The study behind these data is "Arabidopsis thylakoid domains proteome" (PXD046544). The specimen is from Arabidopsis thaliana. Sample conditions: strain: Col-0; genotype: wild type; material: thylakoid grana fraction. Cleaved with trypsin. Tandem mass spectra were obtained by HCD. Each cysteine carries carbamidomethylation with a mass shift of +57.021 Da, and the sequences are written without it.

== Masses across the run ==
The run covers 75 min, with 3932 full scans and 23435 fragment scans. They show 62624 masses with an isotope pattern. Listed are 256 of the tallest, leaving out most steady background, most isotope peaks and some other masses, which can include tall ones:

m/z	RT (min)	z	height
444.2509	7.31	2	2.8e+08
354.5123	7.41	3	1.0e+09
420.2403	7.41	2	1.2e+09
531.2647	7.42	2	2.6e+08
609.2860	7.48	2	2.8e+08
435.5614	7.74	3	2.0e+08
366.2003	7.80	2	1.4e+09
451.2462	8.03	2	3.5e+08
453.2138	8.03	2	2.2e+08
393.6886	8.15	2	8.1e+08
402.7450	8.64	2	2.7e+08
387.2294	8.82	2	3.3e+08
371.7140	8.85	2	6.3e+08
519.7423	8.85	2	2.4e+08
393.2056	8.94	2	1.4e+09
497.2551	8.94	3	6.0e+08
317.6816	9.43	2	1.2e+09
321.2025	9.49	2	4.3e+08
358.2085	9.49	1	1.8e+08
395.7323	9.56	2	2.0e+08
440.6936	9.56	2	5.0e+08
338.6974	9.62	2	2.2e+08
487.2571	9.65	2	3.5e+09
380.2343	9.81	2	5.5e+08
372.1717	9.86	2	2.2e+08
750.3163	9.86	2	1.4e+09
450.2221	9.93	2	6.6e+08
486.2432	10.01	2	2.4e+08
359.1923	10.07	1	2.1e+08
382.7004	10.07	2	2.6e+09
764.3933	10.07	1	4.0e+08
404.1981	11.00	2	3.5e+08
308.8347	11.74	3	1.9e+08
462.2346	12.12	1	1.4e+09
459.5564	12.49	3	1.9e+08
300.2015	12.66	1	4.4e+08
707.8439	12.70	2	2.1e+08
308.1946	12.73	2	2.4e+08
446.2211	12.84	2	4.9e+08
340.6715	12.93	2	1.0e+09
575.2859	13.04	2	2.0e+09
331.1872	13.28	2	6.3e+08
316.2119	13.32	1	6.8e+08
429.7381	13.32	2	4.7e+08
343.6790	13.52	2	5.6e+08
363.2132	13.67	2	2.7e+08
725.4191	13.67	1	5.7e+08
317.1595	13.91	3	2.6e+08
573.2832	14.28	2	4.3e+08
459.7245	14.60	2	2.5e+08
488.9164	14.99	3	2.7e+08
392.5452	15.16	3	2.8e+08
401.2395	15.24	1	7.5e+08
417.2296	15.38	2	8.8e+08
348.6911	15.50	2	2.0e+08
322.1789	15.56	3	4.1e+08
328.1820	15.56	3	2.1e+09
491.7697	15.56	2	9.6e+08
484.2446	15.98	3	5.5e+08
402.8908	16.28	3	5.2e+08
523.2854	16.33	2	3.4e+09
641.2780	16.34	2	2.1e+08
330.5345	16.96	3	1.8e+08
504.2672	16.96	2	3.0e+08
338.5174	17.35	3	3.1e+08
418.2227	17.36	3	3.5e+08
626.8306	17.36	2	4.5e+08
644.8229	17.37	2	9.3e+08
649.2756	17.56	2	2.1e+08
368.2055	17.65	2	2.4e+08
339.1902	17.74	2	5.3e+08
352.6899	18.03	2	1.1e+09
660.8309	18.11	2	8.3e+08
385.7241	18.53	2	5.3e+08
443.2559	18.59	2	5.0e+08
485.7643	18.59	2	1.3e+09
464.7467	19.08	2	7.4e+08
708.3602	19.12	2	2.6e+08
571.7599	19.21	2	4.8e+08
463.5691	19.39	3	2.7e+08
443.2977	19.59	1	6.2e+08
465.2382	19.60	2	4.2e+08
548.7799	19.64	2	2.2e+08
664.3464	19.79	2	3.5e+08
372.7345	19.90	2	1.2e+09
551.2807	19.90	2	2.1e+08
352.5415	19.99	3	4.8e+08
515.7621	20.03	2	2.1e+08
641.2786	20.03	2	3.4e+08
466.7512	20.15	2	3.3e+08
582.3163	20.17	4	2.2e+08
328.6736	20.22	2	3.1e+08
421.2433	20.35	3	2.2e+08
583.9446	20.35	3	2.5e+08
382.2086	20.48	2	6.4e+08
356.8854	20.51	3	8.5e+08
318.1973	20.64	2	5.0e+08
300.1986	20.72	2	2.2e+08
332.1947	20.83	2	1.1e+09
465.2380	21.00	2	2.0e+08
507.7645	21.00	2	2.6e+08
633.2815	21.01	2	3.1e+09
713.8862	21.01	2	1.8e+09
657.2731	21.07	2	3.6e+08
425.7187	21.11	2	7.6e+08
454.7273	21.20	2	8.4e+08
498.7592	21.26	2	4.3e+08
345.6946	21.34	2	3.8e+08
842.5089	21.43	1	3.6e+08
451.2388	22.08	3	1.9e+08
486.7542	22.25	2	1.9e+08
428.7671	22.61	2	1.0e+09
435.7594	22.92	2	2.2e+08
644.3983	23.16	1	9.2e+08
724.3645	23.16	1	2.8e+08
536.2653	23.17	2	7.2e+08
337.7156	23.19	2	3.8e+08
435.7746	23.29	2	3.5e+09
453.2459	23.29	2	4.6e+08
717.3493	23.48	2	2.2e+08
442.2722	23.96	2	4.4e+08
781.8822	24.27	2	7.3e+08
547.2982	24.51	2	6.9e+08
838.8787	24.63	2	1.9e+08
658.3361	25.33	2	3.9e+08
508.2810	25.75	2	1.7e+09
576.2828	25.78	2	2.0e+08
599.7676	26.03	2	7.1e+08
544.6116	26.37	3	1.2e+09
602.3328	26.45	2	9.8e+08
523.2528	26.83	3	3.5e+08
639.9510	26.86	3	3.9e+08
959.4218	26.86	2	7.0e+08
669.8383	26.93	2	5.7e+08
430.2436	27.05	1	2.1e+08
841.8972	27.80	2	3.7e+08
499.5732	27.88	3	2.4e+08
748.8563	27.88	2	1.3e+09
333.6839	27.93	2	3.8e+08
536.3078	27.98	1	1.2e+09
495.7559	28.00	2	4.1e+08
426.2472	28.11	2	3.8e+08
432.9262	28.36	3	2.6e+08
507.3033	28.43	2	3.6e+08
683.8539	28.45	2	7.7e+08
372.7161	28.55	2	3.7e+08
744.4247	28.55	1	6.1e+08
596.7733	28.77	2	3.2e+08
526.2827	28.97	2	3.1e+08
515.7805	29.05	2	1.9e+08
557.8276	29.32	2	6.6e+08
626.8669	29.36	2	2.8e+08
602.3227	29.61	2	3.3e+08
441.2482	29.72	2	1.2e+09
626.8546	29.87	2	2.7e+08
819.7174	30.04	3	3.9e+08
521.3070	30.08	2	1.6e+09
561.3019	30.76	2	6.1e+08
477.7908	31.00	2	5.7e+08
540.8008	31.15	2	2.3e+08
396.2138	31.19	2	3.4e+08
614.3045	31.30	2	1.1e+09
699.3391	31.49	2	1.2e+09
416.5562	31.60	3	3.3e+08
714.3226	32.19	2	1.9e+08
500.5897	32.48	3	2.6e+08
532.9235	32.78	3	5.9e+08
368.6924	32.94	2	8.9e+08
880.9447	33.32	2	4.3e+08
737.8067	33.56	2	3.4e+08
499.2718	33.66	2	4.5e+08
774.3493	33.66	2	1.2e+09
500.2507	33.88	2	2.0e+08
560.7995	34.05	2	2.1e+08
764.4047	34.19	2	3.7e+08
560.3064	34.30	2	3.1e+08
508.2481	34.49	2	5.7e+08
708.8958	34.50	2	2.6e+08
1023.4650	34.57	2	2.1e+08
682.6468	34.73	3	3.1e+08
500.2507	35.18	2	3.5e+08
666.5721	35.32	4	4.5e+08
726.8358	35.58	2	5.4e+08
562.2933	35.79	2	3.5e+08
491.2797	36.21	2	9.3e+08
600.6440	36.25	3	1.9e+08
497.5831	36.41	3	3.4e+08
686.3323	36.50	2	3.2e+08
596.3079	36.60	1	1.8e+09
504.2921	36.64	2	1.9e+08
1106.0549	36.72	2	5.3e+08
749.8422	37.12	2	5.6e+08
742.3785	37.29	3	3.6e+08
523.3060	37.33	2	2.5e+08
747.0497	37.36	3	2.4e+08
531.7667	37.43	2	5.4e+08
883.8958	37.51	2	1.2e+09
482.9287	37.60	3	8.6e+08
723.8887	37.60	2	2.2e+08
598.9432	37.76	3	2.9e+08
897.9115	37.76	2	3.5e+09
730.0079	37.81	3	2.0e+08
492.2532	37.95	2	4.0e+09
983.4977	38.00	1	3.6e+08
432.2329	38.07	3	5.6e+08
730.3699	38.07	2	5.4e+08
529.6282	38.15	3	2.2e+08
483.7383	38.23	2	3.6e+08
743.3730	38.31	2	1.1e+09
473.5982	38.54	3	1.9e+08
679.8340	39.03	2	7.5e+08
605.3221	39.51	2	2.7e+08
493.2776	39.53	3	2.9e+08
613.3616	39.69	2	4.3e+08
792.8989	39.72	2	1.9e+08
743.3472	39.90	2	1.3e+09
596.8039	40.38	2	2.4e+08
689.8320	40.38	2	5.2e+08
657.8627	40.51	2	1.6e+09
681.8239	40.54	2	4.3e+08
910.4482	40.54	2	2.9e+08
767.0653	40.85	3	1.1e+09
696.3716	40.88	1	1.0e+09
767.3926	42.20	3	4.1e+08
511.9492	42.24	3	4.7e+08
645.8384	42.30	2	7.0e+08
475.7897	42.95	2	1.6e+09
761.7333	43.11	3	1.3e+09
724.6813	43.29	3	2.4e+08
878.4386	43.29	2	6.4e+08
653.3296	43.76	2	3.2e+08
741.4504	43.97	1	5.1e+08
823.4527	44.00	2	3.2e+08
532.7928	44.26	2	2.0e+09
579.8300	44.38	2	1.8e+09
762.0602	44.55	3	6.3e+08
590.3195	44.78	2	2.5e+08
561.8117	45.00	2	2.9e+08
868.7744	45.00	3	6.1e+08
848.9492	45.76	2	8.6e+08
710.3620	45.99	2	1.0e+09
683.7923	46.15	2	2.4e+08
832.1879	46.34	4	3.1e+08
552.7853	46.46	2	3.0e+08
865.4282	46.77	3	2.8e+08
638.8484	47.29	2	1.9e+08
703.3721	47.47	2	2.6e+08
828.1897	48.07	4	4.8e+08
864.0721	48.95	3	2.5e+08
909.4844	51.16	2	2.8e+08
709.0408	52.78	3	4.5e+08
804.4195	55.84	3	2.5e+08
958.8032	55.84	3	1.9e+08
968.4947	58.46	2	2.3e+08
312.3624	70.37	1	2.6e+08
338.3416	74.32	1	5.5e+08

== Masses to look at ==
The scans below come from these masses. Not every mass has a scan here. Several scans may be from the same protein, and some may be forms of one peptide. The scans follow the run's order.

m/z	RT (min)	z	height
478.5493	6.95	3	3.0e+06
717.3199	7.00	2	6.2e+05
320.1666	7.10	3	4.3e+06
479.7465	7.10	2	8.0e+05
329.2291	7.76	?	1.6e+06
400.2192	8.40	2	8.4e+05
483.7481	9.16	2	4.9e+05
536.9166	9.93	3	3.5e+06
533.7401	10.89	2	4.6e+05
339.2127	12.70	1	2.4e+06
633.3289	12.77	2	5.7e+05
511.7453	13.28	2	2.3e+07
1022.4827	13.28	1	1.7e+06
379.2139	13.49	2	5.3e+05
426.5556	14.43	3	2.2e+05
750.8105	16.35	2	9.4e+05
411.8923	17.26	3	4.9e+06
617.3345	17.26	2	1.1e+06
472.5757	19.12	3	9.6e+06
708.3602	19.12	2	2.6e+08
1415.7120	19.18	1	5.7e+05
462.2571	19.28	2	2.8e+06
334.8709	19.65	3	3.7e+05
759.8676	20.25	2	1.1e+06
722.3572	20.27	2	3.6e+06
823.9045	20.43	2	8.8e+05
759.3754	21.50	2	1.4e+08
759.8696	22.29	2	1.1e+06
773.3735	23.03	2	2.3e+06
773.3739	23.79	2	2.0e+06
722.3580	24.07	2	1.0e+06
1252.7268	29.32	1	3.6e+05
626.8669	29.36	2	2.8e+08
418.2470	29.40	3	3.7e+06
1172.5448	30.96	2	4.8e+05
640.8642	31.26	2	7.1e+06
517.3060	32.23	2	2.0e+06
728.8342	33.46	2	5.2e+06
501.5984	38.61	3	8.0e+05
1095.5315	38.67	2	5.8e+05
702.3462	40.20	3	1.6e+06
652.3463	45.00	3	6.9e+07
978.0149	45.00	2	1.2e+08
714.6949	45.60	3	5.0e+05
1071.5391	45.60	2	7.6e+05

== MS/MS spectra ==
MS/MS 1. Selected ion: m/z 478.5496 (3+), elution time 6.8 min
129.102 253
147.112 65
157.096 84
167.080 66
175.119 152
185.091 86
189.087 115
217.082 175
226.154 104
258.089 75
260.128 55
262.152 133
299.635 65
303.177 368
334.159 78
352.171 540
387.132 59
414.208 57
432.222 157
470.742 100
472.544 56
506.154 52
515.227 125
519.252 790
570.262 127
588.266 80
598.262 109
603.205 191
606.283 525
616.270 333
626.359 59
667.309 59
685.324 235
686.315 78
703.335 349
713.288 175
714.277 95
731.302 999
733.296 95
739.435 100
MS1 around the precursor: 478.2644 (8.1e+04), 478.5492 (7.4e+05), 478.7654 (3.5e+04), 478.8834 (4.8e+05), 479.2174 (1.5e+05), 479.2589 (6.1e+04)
Peptide call: KPCETDPSSEQR (99%)
Protein: Lipoxygenase 2, chloroplastic (LOX2, P38418)
Explained peaks: y1 at 175.119, y2 at 303.177, y3 at 432.222, y4 at 519.252, y4^2 at 260.128, y5 at 606.283, y6 at 703.335, y6^2 at 352.171, b2 at 226.154, b4 at 515.227, b5 at 616.270, b6 at 731.302, y3-H2O at 414.208, y5-H2O at 588.266, y6-H2O at 685.324, y6-NH3 at 686.315, b5-H2O at 598.262, b5-H2O^2 at 299.635, b6-H2O at 713.288, b6-NH3 at 714.277, precursor-H2O^3 at 472.544, int. PS-CO at 157.096, int. PS-H2O at 167.080, int. PS at 185.091, int. TD-CO at 189.087, int. TD at 217.082, int. PC at 258.089, int. PCE at 387.132, int. CETD at 506.154, int. PCETD at 603.205

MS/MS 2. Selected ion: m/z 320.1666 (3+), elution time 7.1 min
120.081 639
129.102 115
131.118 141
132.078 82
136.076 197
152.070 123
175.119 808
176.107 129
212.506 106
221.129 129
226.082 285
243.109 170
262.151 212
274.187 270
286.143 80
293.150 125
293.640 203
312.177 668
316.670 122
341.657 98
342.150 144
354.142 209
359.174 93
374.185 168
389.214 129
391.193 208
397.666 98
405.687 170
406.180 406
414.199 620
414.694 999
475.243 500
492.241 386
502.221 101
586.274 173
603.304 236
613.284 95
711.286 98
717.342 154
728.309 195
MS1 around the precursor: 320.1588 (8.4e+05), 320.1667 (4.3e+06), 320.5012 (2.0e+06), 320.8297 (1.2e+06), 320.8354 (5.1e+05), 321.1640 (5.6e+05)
Peptide call: IQNQYHR (99%)
Protein: Lipoxygenase 2, chloroplastic (LOX2, P38418)
Explained peaks: y1 at 175.119, y2 at 312.177, y3 at 475.243, y4 at 603.304, y5 at 717.342, y5^2 at 359.174, y4-NH3 at 586.274, y4-NH3^2 at 293.640, y6-NH3^2 at 414.694, int. QN at 243.109, immonium Y at 136.076

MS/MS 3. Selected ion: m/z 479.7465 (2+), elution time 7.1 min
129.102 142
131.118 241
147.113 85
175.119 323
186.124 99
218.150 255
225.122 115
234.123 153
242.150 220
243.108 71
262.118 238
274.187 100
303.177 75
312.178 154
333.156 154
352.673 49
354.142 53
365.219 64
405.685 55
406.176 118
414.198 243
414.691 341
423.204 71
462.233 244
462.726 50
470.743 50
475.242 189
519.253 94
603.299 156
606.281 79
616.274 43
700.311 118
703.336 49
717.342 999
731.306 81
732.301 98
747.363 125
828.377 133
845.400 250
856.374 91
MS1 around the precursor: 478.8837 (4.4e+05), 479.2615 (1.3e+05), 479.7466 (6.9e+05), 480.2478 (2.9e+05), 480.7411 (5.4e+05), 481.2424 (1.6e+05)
The same neutral mass as scan 2, in a different charge state and at about the same time. Shared peaks include that scan's y1, y2, y3, y4 and y5.
Peptide call: IQNQYHR (99%)
Protein: Lipoxygenase 2, chloroplastic (LOX2, P38418)
Explained peaks: y1 at 175.119, y2 at 312.178, y3 at 475.242, y4 at 603.299, y5 at 717.342, y6 at 845.400, y6^2 at 423.204, b2 at 242.150, y5-NH3 at 700.311, y6-NH3 at 828.377, y6-NH3^2 at 414.691, b2-NH3 at 225.122, precursor-H2O^2 at 470.743, int. QN at 243.108
Probable co-eluting peptide: KPCETDPSSEQR/3 at m/z 478.55, with y2 at 303.177, y4 at 519.253, y5 at 606.281, b5 at 616.274, y6 at 703.336, b6 at 731.306

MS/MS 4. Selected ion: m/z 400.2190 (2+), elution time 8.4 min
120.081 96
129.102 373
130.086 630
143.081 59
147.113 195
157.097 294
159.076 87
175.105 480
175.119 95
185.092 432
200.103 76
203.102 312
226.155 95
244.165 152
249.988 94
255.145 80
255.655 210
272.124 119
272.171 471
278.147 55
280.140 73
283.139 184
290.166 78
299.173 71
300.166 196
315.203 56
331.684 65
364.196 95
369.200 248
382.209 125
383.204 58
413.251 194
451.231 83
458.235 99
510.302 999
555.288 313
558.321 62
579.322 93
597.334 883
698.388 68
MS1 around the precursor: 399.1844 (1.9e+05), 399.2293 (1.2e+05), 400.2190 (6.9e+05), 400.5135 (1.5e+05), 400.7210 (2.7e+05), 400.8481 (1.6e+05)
Peptide call: TTSPIH(ox)K (90%)
Protein: ATP synthase subunit beta, chloroplastic (atpB, P19366)
Explained peaks: y1 at 147.113, y2 at 300.166, y3 at 413.251, y4 at 510.302, y4^2 at 255.655, y5 at 597.334, y5^2 at 299.173, y6 at 698.388, b2 at 203.102, y1-H2O at 129.102, y1-NH3 at 130.086, y2-NH3 at 283.139, y5-H2O at 579.322, y5-H2O^2 at 290.166, b2-H2O at 185.092, b3-H2O at 272.124, a2 at 175.105, int. PIH(ox) at 364.196, int. SPIH(ox) at 451.231

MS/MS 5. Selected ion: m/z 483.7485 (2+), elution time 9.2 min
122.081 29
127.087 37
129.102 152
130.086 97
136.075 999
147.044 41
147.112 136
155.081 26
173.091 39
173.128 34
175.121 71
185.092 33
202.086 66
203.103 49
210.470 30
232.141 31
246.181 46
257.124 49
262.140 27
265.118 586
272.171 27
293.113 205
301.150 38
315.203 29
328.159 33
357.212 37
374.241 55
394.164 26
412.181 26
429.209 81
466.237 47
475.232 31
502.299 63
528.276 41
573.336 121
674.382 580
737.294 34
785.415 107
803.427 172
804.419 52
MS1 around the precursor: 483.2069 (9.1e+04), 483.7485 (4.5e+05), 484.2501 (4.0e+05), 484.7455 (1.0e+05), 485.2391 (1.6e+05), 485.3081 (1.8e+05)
Peptide call: YETAQQVK (99%)
Protein: ATP synthase subunit beta, chloroplastic (atpB, P19366)
Explained peaks: y1 at 147.112, y2 at 246.181, y3 at 374.241, y4 at 502.299, y5 at 573.336, y6 at 674.382, y7 at 803.427, b2 at 293.113, b3 at 394.164, y1-H2O at 129.102, y1-NH3 at 130.086, y3-NH3 at 357.212, y7-H2O at 785.415, a2 at 265.118, precursor-NH3^2 at 475.232, int. TA-H2O at 155.081, int. TA at 173.091, int. QQ at 257.124, int. TAQ at 301.150, int. AQQ at 328.159, int. TAQQ at 429.209, immonium Y at 136.075

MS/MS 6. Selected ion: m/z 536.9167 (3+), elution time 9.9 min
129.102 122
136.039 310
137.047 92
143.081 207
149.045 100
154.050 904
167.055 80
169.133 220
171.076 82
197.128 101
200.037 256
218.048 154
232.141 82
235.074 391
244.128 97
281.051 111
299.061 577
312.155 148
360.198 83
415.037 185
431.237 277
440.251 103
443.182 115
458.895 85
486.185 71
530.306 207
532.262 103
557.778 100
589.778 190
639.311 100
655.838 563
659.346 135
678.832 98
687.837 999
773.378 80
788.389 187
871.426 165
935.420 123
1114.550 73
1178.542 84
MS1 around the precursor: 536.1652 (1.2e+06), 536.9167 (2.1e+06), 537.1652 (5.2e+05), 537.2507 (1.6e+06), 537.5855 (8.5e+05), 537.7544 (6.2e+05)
Peptide call: SM(ox)PVDKM(ox)EEVAQGR (99%)
Protein: Serine protease SPPA, chloroplastic (SPPA, Q9C9C0)
Explained peaks: y2 at 232.141, y3 at 360.198, y4 at 431.237, y5 at 530.306, y6 at 659.346, y7 at 788.389, y8 at 935.420, y9^2 at 532.262, y10 at 1178.542, y10^2 at 589.778, y11^2 at 639.311, y12^2 at 687.837, y12^3 at 458.895, b2 at 235.074, y8-CH4SO at 871.426, y10-CH4SO at 1114.550, y10-CH4SO^2 at 557.778, y12-CH4SO^2 at 655.838, y12-H2O^2 at 678.832, b2-CH4SO at 171.076, int. PVD at 312.155, int. PVDK at 440.251

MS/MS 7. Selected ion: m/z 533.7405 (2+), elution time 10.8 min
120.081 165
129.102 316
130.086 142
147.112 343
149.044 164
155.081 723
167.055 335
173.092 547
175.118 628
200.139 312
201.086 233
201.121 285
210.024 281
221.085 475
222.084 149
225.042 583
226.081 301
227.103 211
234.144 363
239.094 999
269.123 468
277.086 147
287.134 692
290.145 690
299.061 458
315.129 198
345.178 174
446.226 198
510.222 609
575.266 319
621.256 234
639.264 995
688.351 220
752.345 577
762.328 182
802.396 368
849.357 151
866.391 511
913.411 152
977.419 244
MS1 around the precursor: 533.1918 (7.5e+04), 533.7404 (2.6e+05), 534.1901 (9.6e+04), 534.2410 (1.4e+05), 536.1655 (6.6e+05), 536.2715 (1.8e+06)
Peptide call: (fo)-ATNLEM(ox)ESK (60%); or AT(fo)NLEM(ox)ESK (25%)
Too few site-determining ions to place the modification firmly.
Protein: ATP synthase subunit beta, chloroplastic (atpB, P19366)
Explained peaks for the first candidate: y1 at 147.112, y2 at 234.144, y4 at 510.222, y5 at 639.264, y6 at 752.345, y7 at 866.391, b2 at 201.086, b3 at 315.129, y1-H2O at 129.102, y1-NH3 at 130.086, y3-H2O at 345.178, y4-CH4SO at 446.226, y5-CH4SO at 575.266, y5-H2O at 621.256, y6-CH4SO at 688.351, y7-CH4SO at 802.396, y7-NH3 at 849.357, a2 at 173.092, a3 at 287.134

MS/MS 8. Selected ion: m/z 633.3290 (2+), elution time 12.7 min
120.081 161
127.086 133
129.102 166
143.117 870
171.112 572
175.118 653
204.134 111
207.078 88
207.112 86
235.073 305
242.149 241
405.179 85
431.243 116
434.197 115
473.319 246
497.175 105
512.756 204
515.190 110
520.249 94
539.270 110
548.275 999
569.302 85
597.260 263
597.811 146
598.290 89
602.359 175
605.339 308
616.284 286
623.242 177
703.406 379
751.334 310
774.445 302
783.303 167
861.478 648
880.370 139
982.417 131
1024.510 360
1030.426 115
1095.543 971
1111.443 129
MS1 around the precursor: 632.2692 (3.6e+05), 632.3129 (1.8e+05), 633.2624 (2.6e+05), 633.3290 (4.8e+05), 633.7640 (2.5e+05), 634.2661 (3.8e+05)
Peptide call: AVAM(diox)SATEGLKR (90%)
Protein: ATP synthase subunit beta, chloroplastic (atpB, P19366)
Explained peaks: y1 at 175.118, y4 at 473.319, y5 at 602.359, y6 at 703.406, y7 at 774.445, y8 at 861.478, y8^2 at 431.243, y9 at 1024.510, y9^2 at 512.756, y10 at 1095.543, y10^2 at 548.275, y11^2 at 597.811, b2 at 171.112, b3 at 242.149, b4 at 405.179, y10-H2O^2 at 539.270, a2 at 143.117, int. AM(diox)-CO at 207.078, int. AM(diox) at 235.073

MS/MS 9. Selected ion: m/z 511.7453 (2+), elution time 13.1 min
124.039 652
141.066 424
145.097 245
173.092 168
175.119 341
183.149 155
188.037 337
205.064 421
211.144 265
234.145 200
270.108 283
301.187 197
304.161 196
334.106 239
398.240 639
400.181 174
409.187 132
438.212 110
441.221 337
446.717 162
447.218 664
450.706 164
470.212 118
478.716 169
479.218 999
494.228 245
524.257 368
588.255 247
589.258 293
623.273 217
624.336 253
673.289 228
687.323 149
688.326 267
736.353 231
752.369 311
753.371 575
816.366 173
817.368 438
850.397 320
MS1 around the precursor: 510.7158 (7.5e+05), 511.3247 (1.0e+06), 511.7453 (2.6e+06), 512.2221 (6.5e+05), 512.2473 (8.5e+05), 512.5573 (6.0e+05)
Peptide call: ATNLEMESK (99%)
Protein: ATP synthase subunit beta, chloroplastic (atpB, P19366)
Explained peaks: y2 at 234.145, y4 at 494.228, y5 at 623.273, y6 at 736.353, y7 at 850.397, b2 at 173.092, b3-NH3 at 270.108, a2 at 145.097

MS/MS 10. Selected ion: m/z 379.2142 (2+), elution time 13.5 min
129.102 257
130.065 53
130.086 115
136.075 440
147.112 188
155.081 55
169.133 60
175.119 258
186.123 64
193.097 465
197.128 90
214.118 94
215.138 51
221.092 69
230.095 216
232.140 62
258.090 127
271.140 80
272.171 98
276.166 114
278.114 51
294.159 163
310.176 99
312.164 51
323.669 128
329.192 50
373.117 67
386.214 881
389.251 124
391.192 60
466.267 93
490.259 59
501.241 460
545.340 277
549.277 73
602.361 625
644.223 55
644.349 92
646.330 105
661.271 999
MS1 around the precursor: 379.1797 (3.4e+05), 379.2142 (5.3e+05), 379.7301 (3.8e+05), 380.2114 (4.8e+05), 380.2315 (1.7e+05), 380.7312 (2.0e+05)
Peptide call: LGPVDTR (90%)
Protein: ATP synthase subunit beta, chloroplastic (atpB, P19366)
Explained peaks: y1 at 175.119, y2 at 276.166, y3 at 391.192, y4 at 490.259, y5^2 at 294.159

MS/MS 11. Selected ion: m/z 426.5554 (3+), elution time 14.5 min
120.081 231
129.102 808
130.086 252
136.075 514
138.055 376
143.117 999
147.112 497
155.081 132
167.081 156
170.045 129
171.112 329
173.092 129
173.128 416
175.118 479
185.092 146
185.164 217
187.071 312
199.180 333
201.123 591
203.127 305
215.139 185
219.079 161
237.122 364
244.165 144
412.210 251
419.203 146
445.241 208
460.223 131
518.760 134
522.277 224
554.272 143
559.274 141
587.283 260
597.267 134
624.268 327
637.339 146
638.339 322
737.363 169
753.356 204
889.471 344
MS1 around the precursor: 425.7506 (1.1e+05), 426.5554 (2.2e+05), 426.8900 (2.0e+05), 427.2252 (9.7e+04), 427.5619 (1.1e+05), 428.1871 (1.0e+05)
Peptide call: AVAM(ox)S(fo)ATEGLKR (30%); or AVAM(ox)SAT(fo)EGLKR (10%)
Too few site-determining ions to place the modification firmly.
Protein: ATP synthase subunit beta, chloroplastic (atpB, P19366), if the peptide is right
Explained peaks for the first candidate: y1 at 175.118, y8 at 889.471, y8^2 at 445.241, y9^2 at 518.760, y10^2 at 554.272, b2 at 171.112, y10-CH4SO^2 at 522.277, a2 at 143.117

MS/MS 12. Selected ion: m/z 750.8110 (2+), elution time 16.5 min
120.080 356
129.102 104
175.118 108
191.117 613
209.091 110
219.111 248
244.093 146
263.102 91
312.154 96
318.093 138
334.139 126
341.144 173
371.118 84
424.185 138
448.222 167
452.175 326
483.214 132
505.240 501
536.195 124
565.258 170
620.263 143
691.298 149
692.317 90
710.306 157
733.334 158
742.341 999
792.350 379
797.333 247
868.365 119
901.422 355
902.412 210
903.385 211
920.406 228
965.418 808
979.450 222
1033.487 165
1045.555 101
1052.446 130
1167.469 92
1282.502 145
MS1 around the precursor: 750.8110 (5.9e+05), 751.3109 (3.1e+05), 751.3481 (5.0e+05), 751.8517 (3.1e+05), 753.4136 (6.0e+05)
Peptide call: AFDDSPASSAEM(ox)EK (99%)
Protein: Serine protease SPPA, chloroplastic (SPPA, Q9C9C0)
Explained peaks: y6 at 710.306, y7 at 797.333, y8 at 868.365, y9 at 965.418, y9^2 at 483.214, y10 at 1052.446, y11 at 1167.469, y12 at 1282.502, b2 at 219.111, b3 at 334.139, b5 at 536.195, y1-H2O at 129.102, y7-CH4SO at 733.334, y9-CH4SO at 901.422, a2 at 191.117, int. DDS at 318.093, immonium F at 120.080

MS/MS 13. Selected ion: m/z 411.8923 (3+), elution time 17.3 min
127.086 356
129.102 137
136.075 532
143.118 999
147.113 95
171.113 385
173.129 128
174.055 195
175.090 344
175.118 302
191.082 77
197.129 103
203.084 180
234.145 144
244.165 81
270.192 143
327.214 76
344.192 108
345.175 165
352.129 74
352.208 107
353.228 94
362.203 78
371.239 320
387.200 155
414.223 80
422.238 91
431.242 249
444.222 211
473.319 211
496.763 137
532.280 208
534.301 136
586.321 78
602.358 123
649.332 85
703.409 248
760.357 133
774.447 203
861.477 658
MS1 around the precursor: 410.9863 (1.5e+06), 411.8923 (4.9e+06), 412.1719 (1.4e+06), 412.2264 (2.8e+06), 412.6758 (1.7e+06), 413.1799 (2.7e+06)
Against scan 8, this peptide measures about 31.99 Da lighter. Shared peaks include that scan's b2, y1, y4, y5, y6, y7, y8 and y8^2. Moved by the same mass, divided by the ion's charge: that scan's y9^2 to 496.763, y10^2 to 532.280.
Peptide call: AVAMSATEGLKR (99%)
Protein: ATP synthase subunit beta, chloroplastic (atpB, P19366)
Explained peaks: y1 at 175.118, y4 at 473.319, y5 at 602.358, y6 at 703.409, y6^2 at 352.208, y7 at 774.447, y8 at 861.477, y8^2 at 431.242, y9^2 at 496.763, y10^2 at 532.280, b2 at 171.113, y8-H2O^2 at 422.238, a2 at 143.118, int. AM-CO at 175.090, int. AM at 203.084

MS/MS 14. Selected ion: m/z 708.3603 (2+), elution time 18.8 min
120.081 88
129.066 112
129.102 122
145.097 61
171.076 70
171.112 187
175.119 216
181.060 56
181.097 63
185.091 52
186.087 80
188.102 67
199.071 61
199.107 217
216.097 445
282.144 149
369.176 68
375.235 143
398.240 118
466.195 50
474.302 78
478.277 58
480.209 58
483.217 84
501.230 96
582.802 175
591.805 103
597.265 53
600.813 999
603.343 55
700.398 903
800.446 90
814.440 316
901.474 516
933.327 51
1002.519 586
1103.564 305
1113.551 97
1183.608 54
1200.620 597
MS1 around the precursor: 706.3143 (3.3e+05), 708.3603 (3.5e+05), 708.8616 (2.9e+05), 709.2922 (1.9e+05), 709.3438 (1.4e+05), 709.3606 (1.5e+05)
Peptide call: TNPTTSNPEVSIR (99%)
Protein: ATP synthase subunit beta, chloroplastic (atpB, P19366)
Explained peaks: y1 at 175.119, y3 at 375.235, y4 at 474.302, y5 at 603.343, y6 at 700.398, y7 at 814.440, y8 at 901.474, y9 at 1002.519, y10 at 1103.564, y11 at 1200.620, y11^2 at 600.813, b2 at 216.097, y11-H2O^2 at 591.805, b2-NH3 at 199.071, a2 at 188.102, int. PT-CO at 171.112, int. PT-H2O at 181.097, int. PT at 199.107, int. PTTSN at 501.230

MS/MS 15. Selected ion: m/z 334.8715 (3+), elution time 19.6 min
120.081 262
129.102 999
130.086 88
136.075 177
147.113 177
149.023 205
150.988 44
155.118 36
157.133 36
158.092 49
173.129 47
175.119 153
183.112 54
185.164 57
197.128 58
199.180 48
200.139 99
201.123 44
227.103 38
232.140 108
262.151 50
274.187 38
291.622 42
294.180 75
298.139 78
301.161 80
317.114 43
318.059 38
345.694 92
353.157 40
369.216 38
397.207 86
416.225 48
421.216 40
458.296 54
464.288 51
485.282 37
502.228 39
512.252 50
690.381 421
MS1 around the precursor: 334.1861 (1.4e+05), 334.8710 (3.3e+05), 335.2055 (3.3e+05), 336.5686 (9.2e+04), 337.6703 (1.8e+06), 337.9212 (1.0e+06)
Peptide call: LAKPEAVFK (99%)
Protein: Monogalactosyldiacylglycerol synthase 1, chloroplastic (MGD1, O81770)
Explained peaks: y1 at 147.113, y2 at 294.180, y3^2 at 197.128, y4 at 464.288, y6 at 690.381, y6^2 at 345.694, y1-H2O at 129.102, y1-NH3 at 130.086, a2 at 157.133, int. PEA at 298.139, int. PEAV at 397.207, immonium F at 120.081

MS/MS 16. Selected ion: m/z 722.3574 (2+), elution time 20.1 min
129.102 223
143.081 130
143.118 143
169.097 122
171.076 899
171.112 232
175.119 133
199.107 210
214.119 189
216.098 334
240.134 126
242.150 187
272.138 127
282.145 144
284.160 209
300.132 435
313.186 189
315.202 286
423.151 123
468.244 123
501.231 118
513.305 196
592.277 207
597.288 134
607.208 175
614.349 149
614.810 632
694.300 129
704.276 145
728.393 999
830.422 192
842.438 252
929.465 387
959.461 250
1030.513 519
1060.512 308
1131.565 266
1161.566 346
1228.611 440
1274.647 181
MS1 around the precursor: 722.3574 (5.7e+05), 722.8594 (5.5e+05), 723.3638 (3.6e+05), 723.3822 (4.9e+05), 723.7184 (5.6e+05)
Against scan 14, the neutral mass is about 27.99 Da heavier. The peaks in common include scan 14's b2 and y1. Shifted by that mass: that scan's y6 to 728.393, y7 to 842.438, y8 to 929.465, y9 to 1030.513, y10 to 1131.565.
Peptide call: TNPTTSNPEVS(fo)IR (85%)
Protein: ATP synthase subunit beta, chloroplastic (atpB, P19366)
Explained peaks: y1 at 175.119, y6 at 728.393, y7 at 842.438, y8 at 929.465, y9 at 1030.513, y10 at 1131.565, y11 at 1228.611, y11^2 at 614.810, b2 at 216.098, int. PTTSN at 501.231

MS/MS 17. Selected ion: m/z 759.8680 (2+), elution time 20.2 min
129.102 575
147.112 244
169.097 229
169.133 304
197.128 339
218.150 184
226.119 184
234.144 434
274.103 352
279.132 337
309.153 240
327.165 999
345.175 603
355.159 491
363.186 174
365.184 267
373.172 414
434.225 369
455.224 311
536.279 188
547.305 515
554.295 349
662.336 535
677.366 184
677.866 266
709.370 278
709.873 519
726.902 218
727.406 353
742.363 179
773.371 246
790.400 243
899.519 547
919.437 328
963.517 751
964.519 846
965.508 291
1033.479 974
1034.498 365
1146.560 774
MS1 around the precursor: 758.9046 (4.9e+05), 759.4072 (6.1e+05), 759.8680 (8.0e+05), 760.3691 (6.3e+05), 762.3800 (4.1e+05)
Peptide call: ESGVINEQN(deam)LAESK (50%); or ESGVINEQN(deam)IAESK (50%)
The I/L forms fit the peaks equally well.
Protein: ATP synthase subunit beta, chloroplastic (atpB, P19366)
Explained peaks for the first candidate: y1 at 147.112, y2 at 234.144, y3 at 363.186, y4 at 434.225, y5 at 547.305, y6 at 662.336, y7 at 790.400, y8 at 919.437, y9 at 1033.479, y10 at 1146.560, b3 at 274.103, b4 at 373.172, y1-H2O at 129.102, y3-H2O at 345.175, y7-NH3 at 773.371, b4-H2O at 355.159

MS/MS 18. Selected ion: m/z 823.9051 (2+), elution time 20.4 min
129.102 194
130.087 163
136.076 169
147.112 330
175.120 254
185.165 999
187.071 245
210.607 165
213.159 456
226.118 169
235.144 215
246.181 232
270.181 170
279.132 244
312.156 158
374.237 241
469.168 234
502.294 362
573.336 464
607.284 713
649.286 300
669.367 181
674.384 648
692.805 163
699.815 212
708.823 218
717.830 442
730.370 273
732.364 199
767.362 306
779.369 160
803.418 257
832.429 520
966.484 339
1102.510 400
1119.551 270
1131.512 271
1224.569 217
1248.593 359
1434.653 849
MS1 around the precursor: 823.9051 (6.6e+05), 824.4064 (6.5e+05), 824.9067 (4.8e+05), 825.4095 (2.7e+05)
Compared with scan 5, the neutral mass is about 680.31 Da heavier. The peaks in common include that scan's y1, y2, y3, y4, y5, y6 and y7.
Peptide call: IVGEEH(ox)YETAQQVK (90%)
Protein: ATP synthase subunit beta, chloroplastic (atpB, P19366)
Explained peaks: y1 at 147.112, y2 at 246.181, y3 at 374.237, y4 at 502.294, y5 at 573.336, y6 at 674.384, y7 at 803.418, y8 at 966.484, y9 at 1119.551, y10 at 1248.593, y12 at 1434.653, y12^2 at 717.830, y13^2 at 767.362, b2 at 213.159, b3 at 270.181, y1-H2O at 129.102, y1-NH3 at 130.087, y9-NH3 at 1102.510, y12-H2O^2 at 708.823, b12-NH3^2 at 692.805, a2 at 185.165, int. GE at 187.071, int. GEEH(ox) at 469.168, immonium Y at 136.076

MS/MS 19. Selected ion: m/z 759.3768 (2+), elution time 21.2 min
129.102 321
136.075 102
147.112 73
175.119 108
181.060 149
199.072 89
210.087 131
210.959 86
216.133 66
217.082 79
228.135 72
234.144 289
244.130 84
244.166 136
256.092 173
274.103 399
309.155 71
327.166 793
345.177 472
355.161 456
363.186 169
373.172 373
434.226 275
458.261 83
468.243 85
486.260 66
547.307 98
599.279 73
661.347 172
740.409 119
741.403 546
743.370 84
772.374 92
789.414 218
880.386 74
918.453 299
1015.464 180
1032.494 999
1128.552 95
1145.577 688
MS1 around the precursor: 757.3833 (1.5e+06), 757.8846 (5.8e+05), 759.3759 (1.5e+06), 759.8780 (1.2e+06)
Peptide call: ESGVINEQNLAESK (50%); or ESGVINEQNIAESK (50%)
The I/L forms fit the peaks equally well.
Protein: ATP synthase subunit beta, chloroplastic (atpB, P19366)
Explained peaks for the first candidate: y1 at 147.112, y2 at 234.144, y3 at 363.186, y4 at 434.226, y5 at 547.307, y6 at 661.347, y7 at 789.414, y8 at 918.453, y9 at 1032.494, y10 at 1145.577, b2 at 217.082, b3 at 274.103, b4 at 373.172, b5 at 486.260, y1-H2O at 129.102, y2-H2O at 216.133, y3-H2O at 345.177, y7-NH3 at 772.374, y9-NH3 at 1015.464, y10-NH3 at 1128.552, b2-H2O at 199.072, b3-H2O at 256.092, b4-H2O at 355.161, b5-H2O at 468.243, a5 at 458.261, int. IN at 228.135, int. SGV at 244.130

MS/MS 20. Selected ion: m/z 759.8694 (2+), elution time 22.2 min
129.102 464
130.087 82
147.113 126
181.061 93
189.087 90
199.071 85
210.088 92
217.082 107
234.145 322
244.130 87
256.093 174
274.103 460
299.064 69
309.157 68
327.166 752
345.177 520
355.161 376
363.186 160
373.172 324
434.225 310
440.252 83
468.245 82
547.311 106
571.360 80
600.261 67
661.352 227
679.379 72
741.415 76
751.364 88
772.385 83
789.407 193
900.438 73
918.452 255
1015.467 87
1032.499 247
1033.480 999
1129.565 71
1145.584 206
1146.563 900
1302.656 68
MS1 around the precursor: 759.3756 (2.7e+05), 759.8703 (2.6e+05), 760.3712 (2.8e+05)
Peptide call: ESGVIN(deam)EQNLAESK (50%); or ESGVIN(deam)EQNIAESK (50%)
The I/L forms fit the peaks equally well.
Protein: ATP synthase subunit beta, chloroplastic (atpB, P19366)
Explained peaks for the first candidate: y1 at 147.113, y2 at 234.145, y3 at 363.186, y4 at 434.225, y5 at 547.311, y6 at 661.352, y7 at 789.407, y8 at 918.452, y9 at 1033.480, y10 at 1146.563, y12 at 1302.656, b2 at 217.082, b3 at 274.103, b4 at 373.172, y1-H2O at 129.102, y1-NH3 at 130.087, y3-H2O at 345.177, y7-NH3 at 772.385, y8-H2O at 900.438, y9-H2O at 1015.467, b2-H2O at 199.071, b3-H2O at 256.093, b4-H2O at 355.161, b5-H2O at 468.245, a2 at 189.087, int. SGV at 244.130

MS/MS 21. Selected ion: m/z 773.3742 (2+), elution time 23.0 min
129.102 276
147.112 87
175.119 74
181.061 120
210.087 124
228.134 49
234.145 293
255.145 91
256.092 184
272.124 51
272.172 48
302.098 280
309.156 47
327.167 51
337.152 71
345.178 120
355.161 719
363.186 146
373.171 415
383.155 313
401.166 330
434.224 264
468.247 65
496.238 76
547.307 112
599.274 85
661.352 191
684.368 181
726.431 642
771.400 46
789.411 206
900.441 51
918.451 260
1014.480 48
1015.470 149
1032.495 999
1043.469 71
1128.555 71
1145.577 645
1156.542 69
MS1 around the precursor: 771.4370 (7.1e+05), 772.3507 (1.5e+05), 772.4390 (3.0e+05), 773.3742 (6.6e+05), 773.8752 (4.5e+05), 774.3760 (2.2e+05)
Peptide call: ES(fo)GVINEQNLAESK (40%); or (fo)-ESGVINEQNLAESK (20%); or (fo)-ESGVINEQNIAESK (20%)
Protein: ATP synthase subunit beta, chloroplastic (atpB, P19366)
Explained peaks for the first candidate: y1 at 147.112, y2 at 234.145, y3 at 363.186, y4 at 434.224, y5 at 547.307, y6 at 661.352, y7 at 789.411, y8 at 918.451, y9 at 1032.495, y10 at 1145.577, b3 at 302.098, b4 at 401.166, y1-H2O at 129.102, y3-H2O at 345.178, y7-H2O at 771.400, y8-H2O at 900.441, y9-H2O at 1014.480, y9-NH3 at 1015.470, y10-NH3 at 1128.555, b4-H2O at 383.155, b5-H2O at 496.238, a4 at 373.171, int. IN at 228.134, int. S(fo)GV at 272.124

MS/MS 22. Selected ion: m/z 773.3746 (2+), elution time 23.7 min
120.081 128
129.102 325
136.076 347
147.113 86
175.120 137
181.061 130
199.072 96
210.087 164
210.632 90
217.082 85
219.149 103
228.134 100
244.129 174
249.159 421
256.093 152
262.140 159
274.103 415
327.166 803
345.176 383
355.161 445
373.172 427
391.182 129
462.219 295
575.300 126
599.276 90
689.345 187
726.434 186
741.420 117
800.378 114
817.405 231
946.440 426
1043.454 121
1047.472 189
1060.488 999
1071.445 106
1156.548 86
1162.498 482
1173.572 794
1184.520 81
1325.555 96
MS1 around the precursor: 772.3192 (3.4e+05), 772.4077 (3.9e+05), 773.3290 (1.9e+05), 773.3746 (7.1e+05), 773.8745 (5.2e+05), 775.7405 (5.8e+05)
Peptide call: ESGVINEQNLAES(fo)K (45%); or ESGVINEQNIAES(fo)K (45%)
The I/L forms fit the peaks equally well.
Protein: ATP synthase subunit beta, chloroplastic (atpB, P19366)
Explained peaks for the first candidate: y1 at 147.113, y2 at 262.140, y3 at 391.182, y4 at 462.219, y5 at 575.300, y6 at 689.345, y7 at 817.405, y8 at 946.440, y9 at 1060.488, y10 at 1173.572, b2 at 217.082, b3 at 274.103, b4 at 373.172, y1-H2O at 129.102, y2-H2O at 244.129, y7-NH3 at 800.378, y9-NH3 at 1043.454, y10-NH3 at 1156.548, b2-H2O at 199.072, b3-H2O at 256.093, b4-H2O at 355.161, a4 at 345.176, int. IN at 228.134

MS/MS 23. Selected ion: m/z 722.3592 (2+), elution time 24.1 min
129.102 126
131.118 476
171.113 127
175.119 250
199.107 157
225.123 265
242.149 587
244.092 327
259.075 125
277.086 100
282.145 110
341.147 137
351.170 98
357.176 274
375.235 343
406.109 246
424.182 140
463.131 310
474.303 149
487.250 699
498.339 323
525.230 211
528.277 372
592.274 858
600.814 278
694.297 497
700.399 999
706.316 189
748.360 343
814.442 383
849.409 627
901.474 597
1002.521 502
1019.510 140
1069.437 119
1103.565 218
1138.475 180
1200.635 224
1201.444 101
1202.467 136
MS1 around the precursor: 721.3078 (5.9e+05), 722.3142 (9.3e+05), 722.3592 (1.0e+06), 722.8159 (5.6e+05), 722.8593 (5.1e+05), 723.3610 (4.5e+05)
Relative to scan 14, the neutral mass is about 28.00 Da heavier. The peaks in common include scan 14's y3, y4, y6, y7, y8, y9, y10 and y11^2. Shifted by that mass: scan 14's b2 to 244.092.
Peptide call: (fo)-TNPTTSNPEVSIR (70%); or T(fo)NPTTSNPEVSIR (20%)
Too few site-determining ions to place the modification firmly.
Protein: ATP synthase subunit beta, chloroplastic (atpB, P19366)
Explained peaks for the first candidate: y1 at 175.119, y3 at 375.235, y4 at 474.303, y6 at 700.399, y7 at 814.442, y8 at 901.474, y9 at 1002.521, y10 at 1103.565, y11^2 at 600.814, b2 at 244.092, b3 at 341.147, b4-H2O at 424.182, b5-H2O at 525.230

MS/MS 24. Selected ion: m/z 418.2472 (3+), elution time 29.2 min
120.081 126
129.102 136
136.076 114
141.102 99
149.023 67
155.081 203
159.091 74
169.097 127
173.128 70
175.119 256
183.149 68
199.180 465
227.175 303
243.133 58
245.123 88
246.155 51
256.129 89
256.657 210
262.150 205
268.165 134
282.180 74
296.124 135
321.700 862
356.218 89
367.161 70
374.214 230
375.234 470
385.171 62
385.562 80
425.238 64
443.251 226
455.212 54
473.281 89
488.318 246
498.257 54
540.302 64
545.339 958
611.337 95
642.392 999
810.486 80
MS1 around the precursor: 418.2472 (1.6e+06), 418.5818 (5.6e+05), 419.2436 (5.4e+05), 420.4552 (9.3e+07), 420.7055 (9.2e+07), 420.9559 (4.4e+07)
Peptide call: LIESPAPGIISR (99%)
Protein: ATP synthase subunit alpha, chloroplastic (atpA, P56757)
Explained peaks: y1 at 175.119, y2 at 262.150, y3 at 375.234, y4 at 488.318, y5 at 545.339, y6 at 642.392, y6^2 at 321.700, y8 at 810.486, b2 at 227.175, b3 at 356.218, b4 at 443.251, b5 at 540.302, b6 at 611.337, y2-NH3 at 245.123, b4-H2O at 425.238, a2 at 199.180, int. PA-CO at 141.102, int. PG at 155.081, int. PA at 169.097, int. IE at 243.133, int. SPA at 256.129, int. PGI at 268.165, int. ESPA at 385.171

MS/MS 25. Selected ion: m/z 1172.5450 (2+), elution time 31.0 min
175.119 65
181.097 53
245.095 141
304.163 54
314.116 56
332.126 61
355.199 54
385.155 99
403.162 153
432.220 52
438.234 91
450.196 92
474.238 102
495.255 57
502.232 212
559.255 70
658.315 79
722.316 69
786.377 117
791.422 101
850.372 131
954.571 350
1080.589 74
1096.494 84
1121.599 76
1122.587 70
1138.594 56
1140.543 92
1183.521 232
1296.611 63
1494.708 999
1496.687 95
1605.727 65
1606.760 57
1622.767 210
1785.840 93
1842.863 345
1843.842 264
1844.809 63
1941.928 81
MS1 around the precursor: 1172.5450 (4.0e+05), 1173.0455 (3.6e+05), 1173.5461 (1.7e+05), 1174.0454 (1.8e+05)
Peptide call: M(ox)PSAVGYQPTLSTEM(diox)GTLQER (75%); or MP(ox)SAVGYQPTLSTEM(diox)GTLQER (10%)
Too few site-determining ions to place the modification firmly.
Protein: ATP synthase subunit beta, chloroplastic (atpB, P19366)
Explained peaks for the first candidate: y1 at 175.119, y2 at 304.163, y3 at 432.220, y9 at 1096.494, y10 at 1183.521, y11 at 1296.611, y13 at 1494.708, y14 at 1622.767, y15 at 1785.840, y16 at 1842.863, y17 at 1941.928, b2 at 245.095, b3 at 332.126, b4 at 403.162, b5 at 502.232, b6 at 559.255, b7 at 722.316, b8 at 850.372, y14-NH3 at 1605.727, b2-CH4SO at 181.097, b3-H2O at 314.116, b4-H2O at 385.155, b5-CH4SO at 438.234, b6-CH4SO at 495.255, b7-CH4SO at 658.315, b8-CH4SO at 786.377, a5 at 474.238, precursor-CH4SO^2 at 1140.543, int. PSAV at 355.199

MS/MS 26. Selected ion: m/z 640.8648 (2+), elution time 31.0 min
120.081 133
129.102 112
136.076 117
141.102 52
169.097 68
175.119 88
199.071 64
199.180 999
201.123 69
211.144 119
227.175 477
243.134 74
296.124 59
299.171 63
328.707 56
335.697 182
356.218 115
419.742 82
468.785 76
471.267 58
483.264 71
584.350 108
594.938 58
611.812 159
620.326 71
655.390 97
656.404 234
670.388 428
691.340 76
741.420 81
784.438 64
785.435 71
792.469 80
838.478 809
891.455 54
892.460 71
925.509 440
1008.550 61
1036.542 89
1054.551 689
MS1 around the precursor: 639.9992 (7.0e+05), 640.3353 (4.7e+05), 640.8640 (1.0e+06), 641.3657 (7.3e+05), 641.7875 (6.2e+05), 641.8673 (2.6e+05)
Compared with scan 24, this peptide measures about 28.00 Da heavier. The peaks in common include that scan's b2, b3 and y1. Moved by the same mass, divided by the ion's charge: scan 24's y6 to 670.388, y6^2 to 335.697, y8 to 838.478.
Peptide call: LIESPAPGIIS(fo)R (85%)
Protein: ATP synthase subunit alpha, chloroplastic (atpA, P56757)
Explained peaks: y1 at 175.119, y6 at 670.388, y6^2 at 335.697, y7 at 741.420, y8 at 838.478, y8^2 at 419.742, y9 at 925.509, y10 at 1054.551, b2 at 227.175, b3 at 356.218, y10-H2O at 1036.542, a2 at 199.180, int. PA-CO at 141.102, int. PA at 169.097, int. IE at 243.134

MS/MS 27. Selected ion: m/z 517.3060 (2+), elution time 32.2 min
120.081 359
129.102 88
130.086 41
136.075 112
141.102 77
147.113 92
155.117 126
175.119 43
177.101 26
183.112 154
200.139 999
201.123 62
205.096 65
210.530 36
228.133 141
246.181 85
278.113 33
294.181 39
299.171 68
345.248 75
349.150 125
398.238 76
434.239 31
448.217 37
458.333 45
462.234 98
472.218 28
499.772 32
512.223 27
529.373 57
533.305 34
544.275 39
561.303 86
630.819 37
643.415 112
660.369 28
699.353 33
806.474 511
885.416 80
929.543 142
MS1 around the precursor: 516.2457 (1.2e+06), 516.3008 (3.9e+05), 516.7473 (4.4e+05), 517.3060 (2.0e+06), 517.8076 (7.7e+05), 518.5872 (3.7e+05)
Peptide call: NIYNALVVK (99%)
Protein: ATP synthase subunit beta, chloroplastic (atpB, P19366)
Explained peaks: y1 at 147.113, y2 at 246.181, y3 at 345.248, y4 at 458.333, y5 at 529.373, y6 at 643.415, y7 at 806.474, b2 at 228.133, y1-H2O at 129.102, y1-NH3 at 130.086, a2 at 200.139, int. YN at 278.113, int. NAL at 299.171, int. YNA at 349.150, int. NALV at 398.238, int. IYNA at 462.234, immonium Y at 136.075

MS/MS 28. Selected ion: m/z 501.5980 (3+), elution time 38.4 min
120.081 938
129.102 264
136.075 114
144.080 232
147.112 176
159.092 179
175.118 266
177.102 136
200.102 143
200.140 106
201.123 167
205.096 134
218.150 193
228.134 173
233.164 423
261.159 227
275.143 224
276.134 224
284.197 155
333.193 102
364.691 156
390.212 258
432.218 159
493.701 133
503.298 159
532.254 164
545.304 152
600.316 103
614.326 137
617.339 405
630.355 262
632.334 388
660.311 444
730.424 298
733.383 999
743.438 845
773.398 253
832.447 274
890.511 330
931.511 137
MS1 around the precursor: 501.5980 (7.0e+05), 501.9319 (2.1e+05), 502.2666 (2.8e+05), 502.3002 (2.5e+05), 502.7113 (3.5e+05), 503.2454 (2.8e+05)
Peptide call: ASS(fo)VAQVVTSLQER (35%); or AS(fo)SVAQVVTSLQER (35%); or (fo)-ASSVAQVVTSLQER (15%)
Too few site-determining ions to place the modification firmly.
Protein: ATP synthase subunit alpha, chloroplastic (atpA, P56757)
Explained peaks for the first candidate: y1 at 175.118, y3 at 432.218, y4 at 545.304, y5 at 632.334, y6 at 733.383, y7 at 832.447, y8 at 931.511, y5-H2O at 614.326

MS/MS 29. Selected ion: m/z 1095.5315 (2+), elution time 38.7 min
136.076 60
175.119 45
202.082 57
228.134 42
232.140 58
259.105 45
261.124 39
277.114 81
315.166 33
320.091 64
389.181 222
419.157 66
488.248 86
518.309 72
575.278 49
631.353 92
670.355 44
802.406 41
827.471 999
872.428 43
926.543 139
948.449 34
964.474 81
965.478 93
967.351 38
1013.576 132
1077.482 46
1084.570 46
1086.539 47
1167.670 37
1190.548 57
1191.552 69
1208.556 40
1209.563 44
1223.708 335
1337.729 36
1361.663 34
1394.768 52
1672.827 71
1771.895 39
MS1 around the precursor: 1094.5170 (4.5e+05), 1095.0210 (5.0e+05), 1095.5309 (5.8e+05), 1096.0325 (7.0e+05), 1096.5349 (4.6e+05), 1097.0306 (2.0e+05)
Peptide call: GM(ox)DVVDM(diox)GNPLSVPVGGATLGR (90%)
Protein: ATP synthase subunit beta, chloroplastic (atpB, P19366)
Explained peaks: y1 at 175.119, y2 at 232.140, y7 at 631.353, y9 at 827.471, y10 at 926.543, y11 at 1013.576, y13 at 1223.708, y15 at 1394.768, y17 at 1672.827, y18 at 1771.895, b3 at 320.091, b4 at 419.157, b9 at 967.351

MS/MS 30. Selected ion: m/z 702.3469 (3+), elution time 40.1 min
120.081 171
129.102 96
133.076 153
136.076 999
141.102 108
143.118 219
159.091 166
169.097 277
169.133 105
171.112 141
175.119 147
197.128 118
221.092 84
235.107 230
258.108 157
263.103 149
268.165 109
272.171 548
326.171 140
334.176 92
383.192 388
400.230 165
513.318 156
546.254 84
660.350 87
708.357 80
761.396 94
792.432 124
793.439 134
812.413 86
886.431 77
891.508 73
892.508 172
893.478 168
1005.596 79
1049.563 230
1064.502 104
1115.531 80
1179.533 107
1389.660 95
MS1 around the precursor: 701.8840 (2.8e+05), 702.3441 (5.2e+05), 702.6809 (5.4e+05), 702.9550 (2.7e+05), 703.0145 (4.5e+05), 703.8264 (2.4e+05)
Peptide call: GIYPAVDPLDSTS(fo)TM(ox)LQPR (40%); or GIYPAVDPLDS(fo)TSTM(ox)LQPR (40%); or GIYPAVDPLDST(fo)STM(ox)LQPR (15%)
Too few site-determining ions to place the modification firmly.
Protein: ATP synthase subunit beta, chloroplastic (atpB, P19366)
Explained peaks for the first candidate: y1 at 175.119, y2 at 272.171, y3 at 400.230, y4 at 513.318, y5 at 660.350, y6 at 761.396, y9 at 1064.502, y10 at 1179.533, y12 at 1389.660, y16^2 at 886.431, b2 at 171.112, b3 at 334.176, y10-CH4SO at 1115.531, a2 at 143.118, int. PA-CO at 141.102, int. PA at 169.097, int. PAV at 268.165, int. DPL at 326.171, int. PAVD at 383.192, immonium Y at 136.076

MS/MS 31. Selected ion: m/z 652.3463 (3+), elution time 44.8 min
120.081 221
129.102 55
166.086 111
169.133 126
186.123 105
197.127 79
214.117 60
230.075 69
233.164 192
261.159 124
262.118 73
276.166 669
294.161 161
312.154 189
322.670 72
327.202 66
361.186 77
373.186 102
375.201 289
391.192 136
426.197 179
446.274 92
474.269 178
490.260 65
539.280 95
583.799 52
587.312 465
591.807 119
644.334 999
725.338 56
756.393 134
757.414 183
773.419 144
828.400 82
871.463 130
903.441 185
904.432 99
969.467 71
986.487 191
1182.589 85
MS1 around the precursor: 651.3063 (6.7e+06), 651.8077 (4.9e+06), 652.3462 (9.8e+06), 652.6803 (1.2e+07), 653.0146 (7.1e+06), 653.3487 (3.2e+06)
Against scan 10, the neutral mass is about 1197.60 Da heavier. Shared peaks include that scan's y2, y3, y4 and y5^2.
Peptide call: IFNVLGEPVDNLGPVDTR (99%)
Protein: ATP synthase subunit beta, chloroplastic (atpB, P19366)
Explained peaks: y2 at 276.166, y3 at 391.192, y4 at 490.260, y5 at 587.312, y5^2 at 294.161, y6 at 644.334, y6^2 at 322.670, y7 at 757.414, y8 at 871.463, y9 at 986.487, y11^2 at 591.807, b2 at 261.159, b3 at 375.201, b4 at 474.269, b7 at 773.419, y3-H2O at 373.186, y9-NH3 at 969.467, b7-NH3 at 756.393, a2 at 233.164, a4 at 446.274, int. PV-CO at 169.133, int. NV-CO at 186.123, int. PV at 197.127, int. NV at 214.117, int. DN at 230.075, int. FN at 262.118, int. PVD at 312.154, int. NVL at 327.202, int. FNV at 361.186, int. PVDN at 426.197, int. PVDNL at 539.280, immonium F at 120.081

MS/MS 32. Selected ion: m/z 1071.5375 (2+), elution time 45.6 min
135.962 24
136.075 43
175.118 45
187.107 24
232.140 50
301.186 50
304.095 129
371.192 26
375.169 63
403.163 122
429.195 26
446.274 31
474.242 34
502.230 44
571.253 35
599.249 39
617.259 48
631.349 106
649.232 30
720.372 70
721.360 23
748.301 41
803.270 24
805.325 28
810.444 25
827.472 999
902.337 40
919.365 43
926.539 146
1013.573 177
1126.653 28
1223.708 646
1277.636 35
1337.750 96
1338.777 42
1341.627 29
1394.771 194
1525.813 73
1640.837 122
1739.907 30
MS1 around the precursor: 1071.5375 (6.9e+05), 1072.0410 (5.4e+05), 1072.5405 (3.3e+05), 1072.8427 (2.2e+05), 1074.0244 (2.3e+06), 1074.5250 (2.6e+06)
Compared with scan 29, the neutral mass is about 47.99 Da lighter. Recurring here: that scan's y1, y2, y7, y9, y10, y11, y13 and y15. Moved by the same mass: that scan's b9 to 919.365.
Peptide call: GMDVVDMGNPLSVPVGGATLGR (99%)
Protein: ATP synthase subunit beta, chloroplastic (atpB, P19366)
Explained peaks: y1 at 175.118, y2 at 232.140, y4 at 446.274, y7 at 631.349, y9 at 827.472, y10 at 926.539, y11 at 1013.573, y12 at 1126.653, y13 at 1223.708, y14 at 1337.750, y15 at 1394.771, y16 at 1525.813, y17 at 1640.837, y18 at 1739.907, b3 at 304.095, b4 at 403.163, b5 at 502.230, b6 at 617.259, b7 at 748.301, b8 at 805.325, b9 at 919.365, y9-NH3 at 810.444, b6-H2O at 599.249, b9-NH3 at 902.337, a4 at 375.169, int. SV at 187.107, int. DVVD at 429.195

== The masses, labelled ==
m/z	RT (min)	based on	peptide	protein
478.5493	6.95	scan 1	KPCETDPSSEQR	LOX2
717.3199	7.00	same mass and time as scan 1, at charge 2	KPCETDPSSEQR	LOX2
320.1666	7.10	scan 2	IQNQYHR	LOX2
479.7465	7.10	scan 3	IQNQYHR	LOX2
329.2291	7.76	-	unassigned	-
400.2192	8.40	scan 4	TTSPIH(ox)K	atpB
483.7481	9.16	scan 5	YETAQQVK	atpB
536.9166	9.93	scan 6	SM(ox)PVDKM(ox)EEVAQGR	SPPA
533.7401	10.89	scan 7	(fo)-ATNLEM(ox)ESK (site uncertain)	atpB
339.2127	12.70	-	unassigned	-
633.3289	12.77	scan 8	AVAM(diox)SATEGLKR	atpB
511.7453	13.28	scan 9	ATNLEMESK	atpB
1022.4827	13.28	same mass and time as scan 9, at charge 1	ATNLEMESK	atpB
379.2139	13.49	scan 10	LGPVDTR	atpB
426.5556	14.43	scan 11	AVAM(ox)S(fo)ATEGLKR (only a guess)	atpB, if the peptide is right
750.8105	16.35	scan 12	AFDDSPASSAEM(ox)EK	SPPA
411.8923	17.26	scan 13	AVAMSATEGLKR	atpB
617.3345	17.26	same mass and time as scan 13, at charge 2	AVAMSATEGLKR	atpB
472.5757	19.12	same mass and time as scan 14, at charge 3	TNPTTSNPEVSIR	atpB
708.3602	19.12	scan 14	TNPTTSNPEVSIR	atpB
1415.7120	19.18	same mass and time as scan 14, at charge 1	TNPTTSNPEVSIR	atpB
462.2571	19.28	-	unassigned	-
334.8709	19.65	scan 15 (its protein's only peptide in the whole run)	LAKPEAVFK	MGD1 (rests on one peptide)
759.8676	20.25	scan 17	ESGVINEQN(deam)LAESK (I or L uncertain)	atpB
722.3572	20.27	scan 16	TNPTTSNPEVS(fo)IR	atpB
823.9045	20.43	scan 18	IVGEEH(ox)YETAQQVK	atpB
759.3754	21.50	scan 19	ESGVINEQNLAESK (I or L uncertain)	atpB
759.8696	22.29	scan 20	ESGVIN(deam)EQNLAESK (I or L uncertain)	atpB
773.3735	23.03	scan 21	ES(fo)GVINEQNLAESK (site uncertain)	atpB
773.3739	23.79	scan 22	ESGVINEQNLAES(fo)K (I or L uncertain)	atpB
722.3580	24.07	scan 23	(fo)-TNPTTSNPEVSIR (site uncertain)	atpB
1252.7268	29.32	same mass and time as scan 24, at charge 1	LIESPAPGIISR	atpA
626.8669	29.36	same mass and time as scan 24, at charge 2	LIESPAPGIISR	atpA
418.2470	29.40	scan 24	LIESPAPGIISR	atpA
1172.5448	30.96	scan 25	M(ox)PSAVGYQPTLSTEM(diox)GTLQER (site uncertain)	atpB
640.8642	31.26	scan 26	LIESPAPGIIS(fo)R	atpA
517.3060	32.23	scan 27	NIYNALVVK	atpB
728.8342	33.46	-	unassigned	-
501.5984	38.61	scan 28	ASS(fo)VAQVVTSLQER (site uncertain)	atpA
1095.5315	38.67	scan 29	GM(ox)DVVDM(diox)GNPLSVPVGGATLGR	atpB
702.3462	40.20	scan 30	GIYPAVDPLDSTS(fo)TM(ox)LQPR (site uncertain)	atpB
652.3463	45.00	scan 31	IFNVLGEPVDNLGPVDTR	atpB
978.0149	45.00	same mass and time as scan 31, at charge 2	IFNVLGEPVDNLGPVDTR	atpB
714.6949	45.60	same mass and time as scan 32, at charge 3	GMDVVDMGNPLSVPVGGATLGR	atpB
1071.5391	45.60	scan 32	GMDVVDMGNPLSVPVGGATLGR	atpB

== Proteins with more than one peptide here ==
- Scans 1, 2 and 3: 2 peptides of Lipoxygenase 2, chloroplastic (LOX2, P38418). These scans cover residues 155-161 and 279-290 of its 896 residues.
- Scans 4, 5, 7, 8, 9, 10, 13, 14, 16, 17, 18, 19, 20, 21, 22, 23, 25, 27, 29, 30, 31 and 32: 13 peptides of ATP synthase subunit beta, chloroplastic (atpB, P19366). These scans cover residues 3-15, 42-50, 76-134, 218-231, 292-312, 360-392 and 487-495 of its 498 residues. Scan 11 may belong here too.
- Scans 6 and 12: 2 peptides of Serine protease SPPA, chloroplastic (SPPA, Q9C9C0). These scans cover residues 60-73 and 550-563 of its 677 residues.
- Scans 24, 26 and 28: 2 peptides of ATP synthase subunit alpha, chloroplastic (atpA, P56757). These scans cover residues 129-140 and 203-216 of its 507 residues.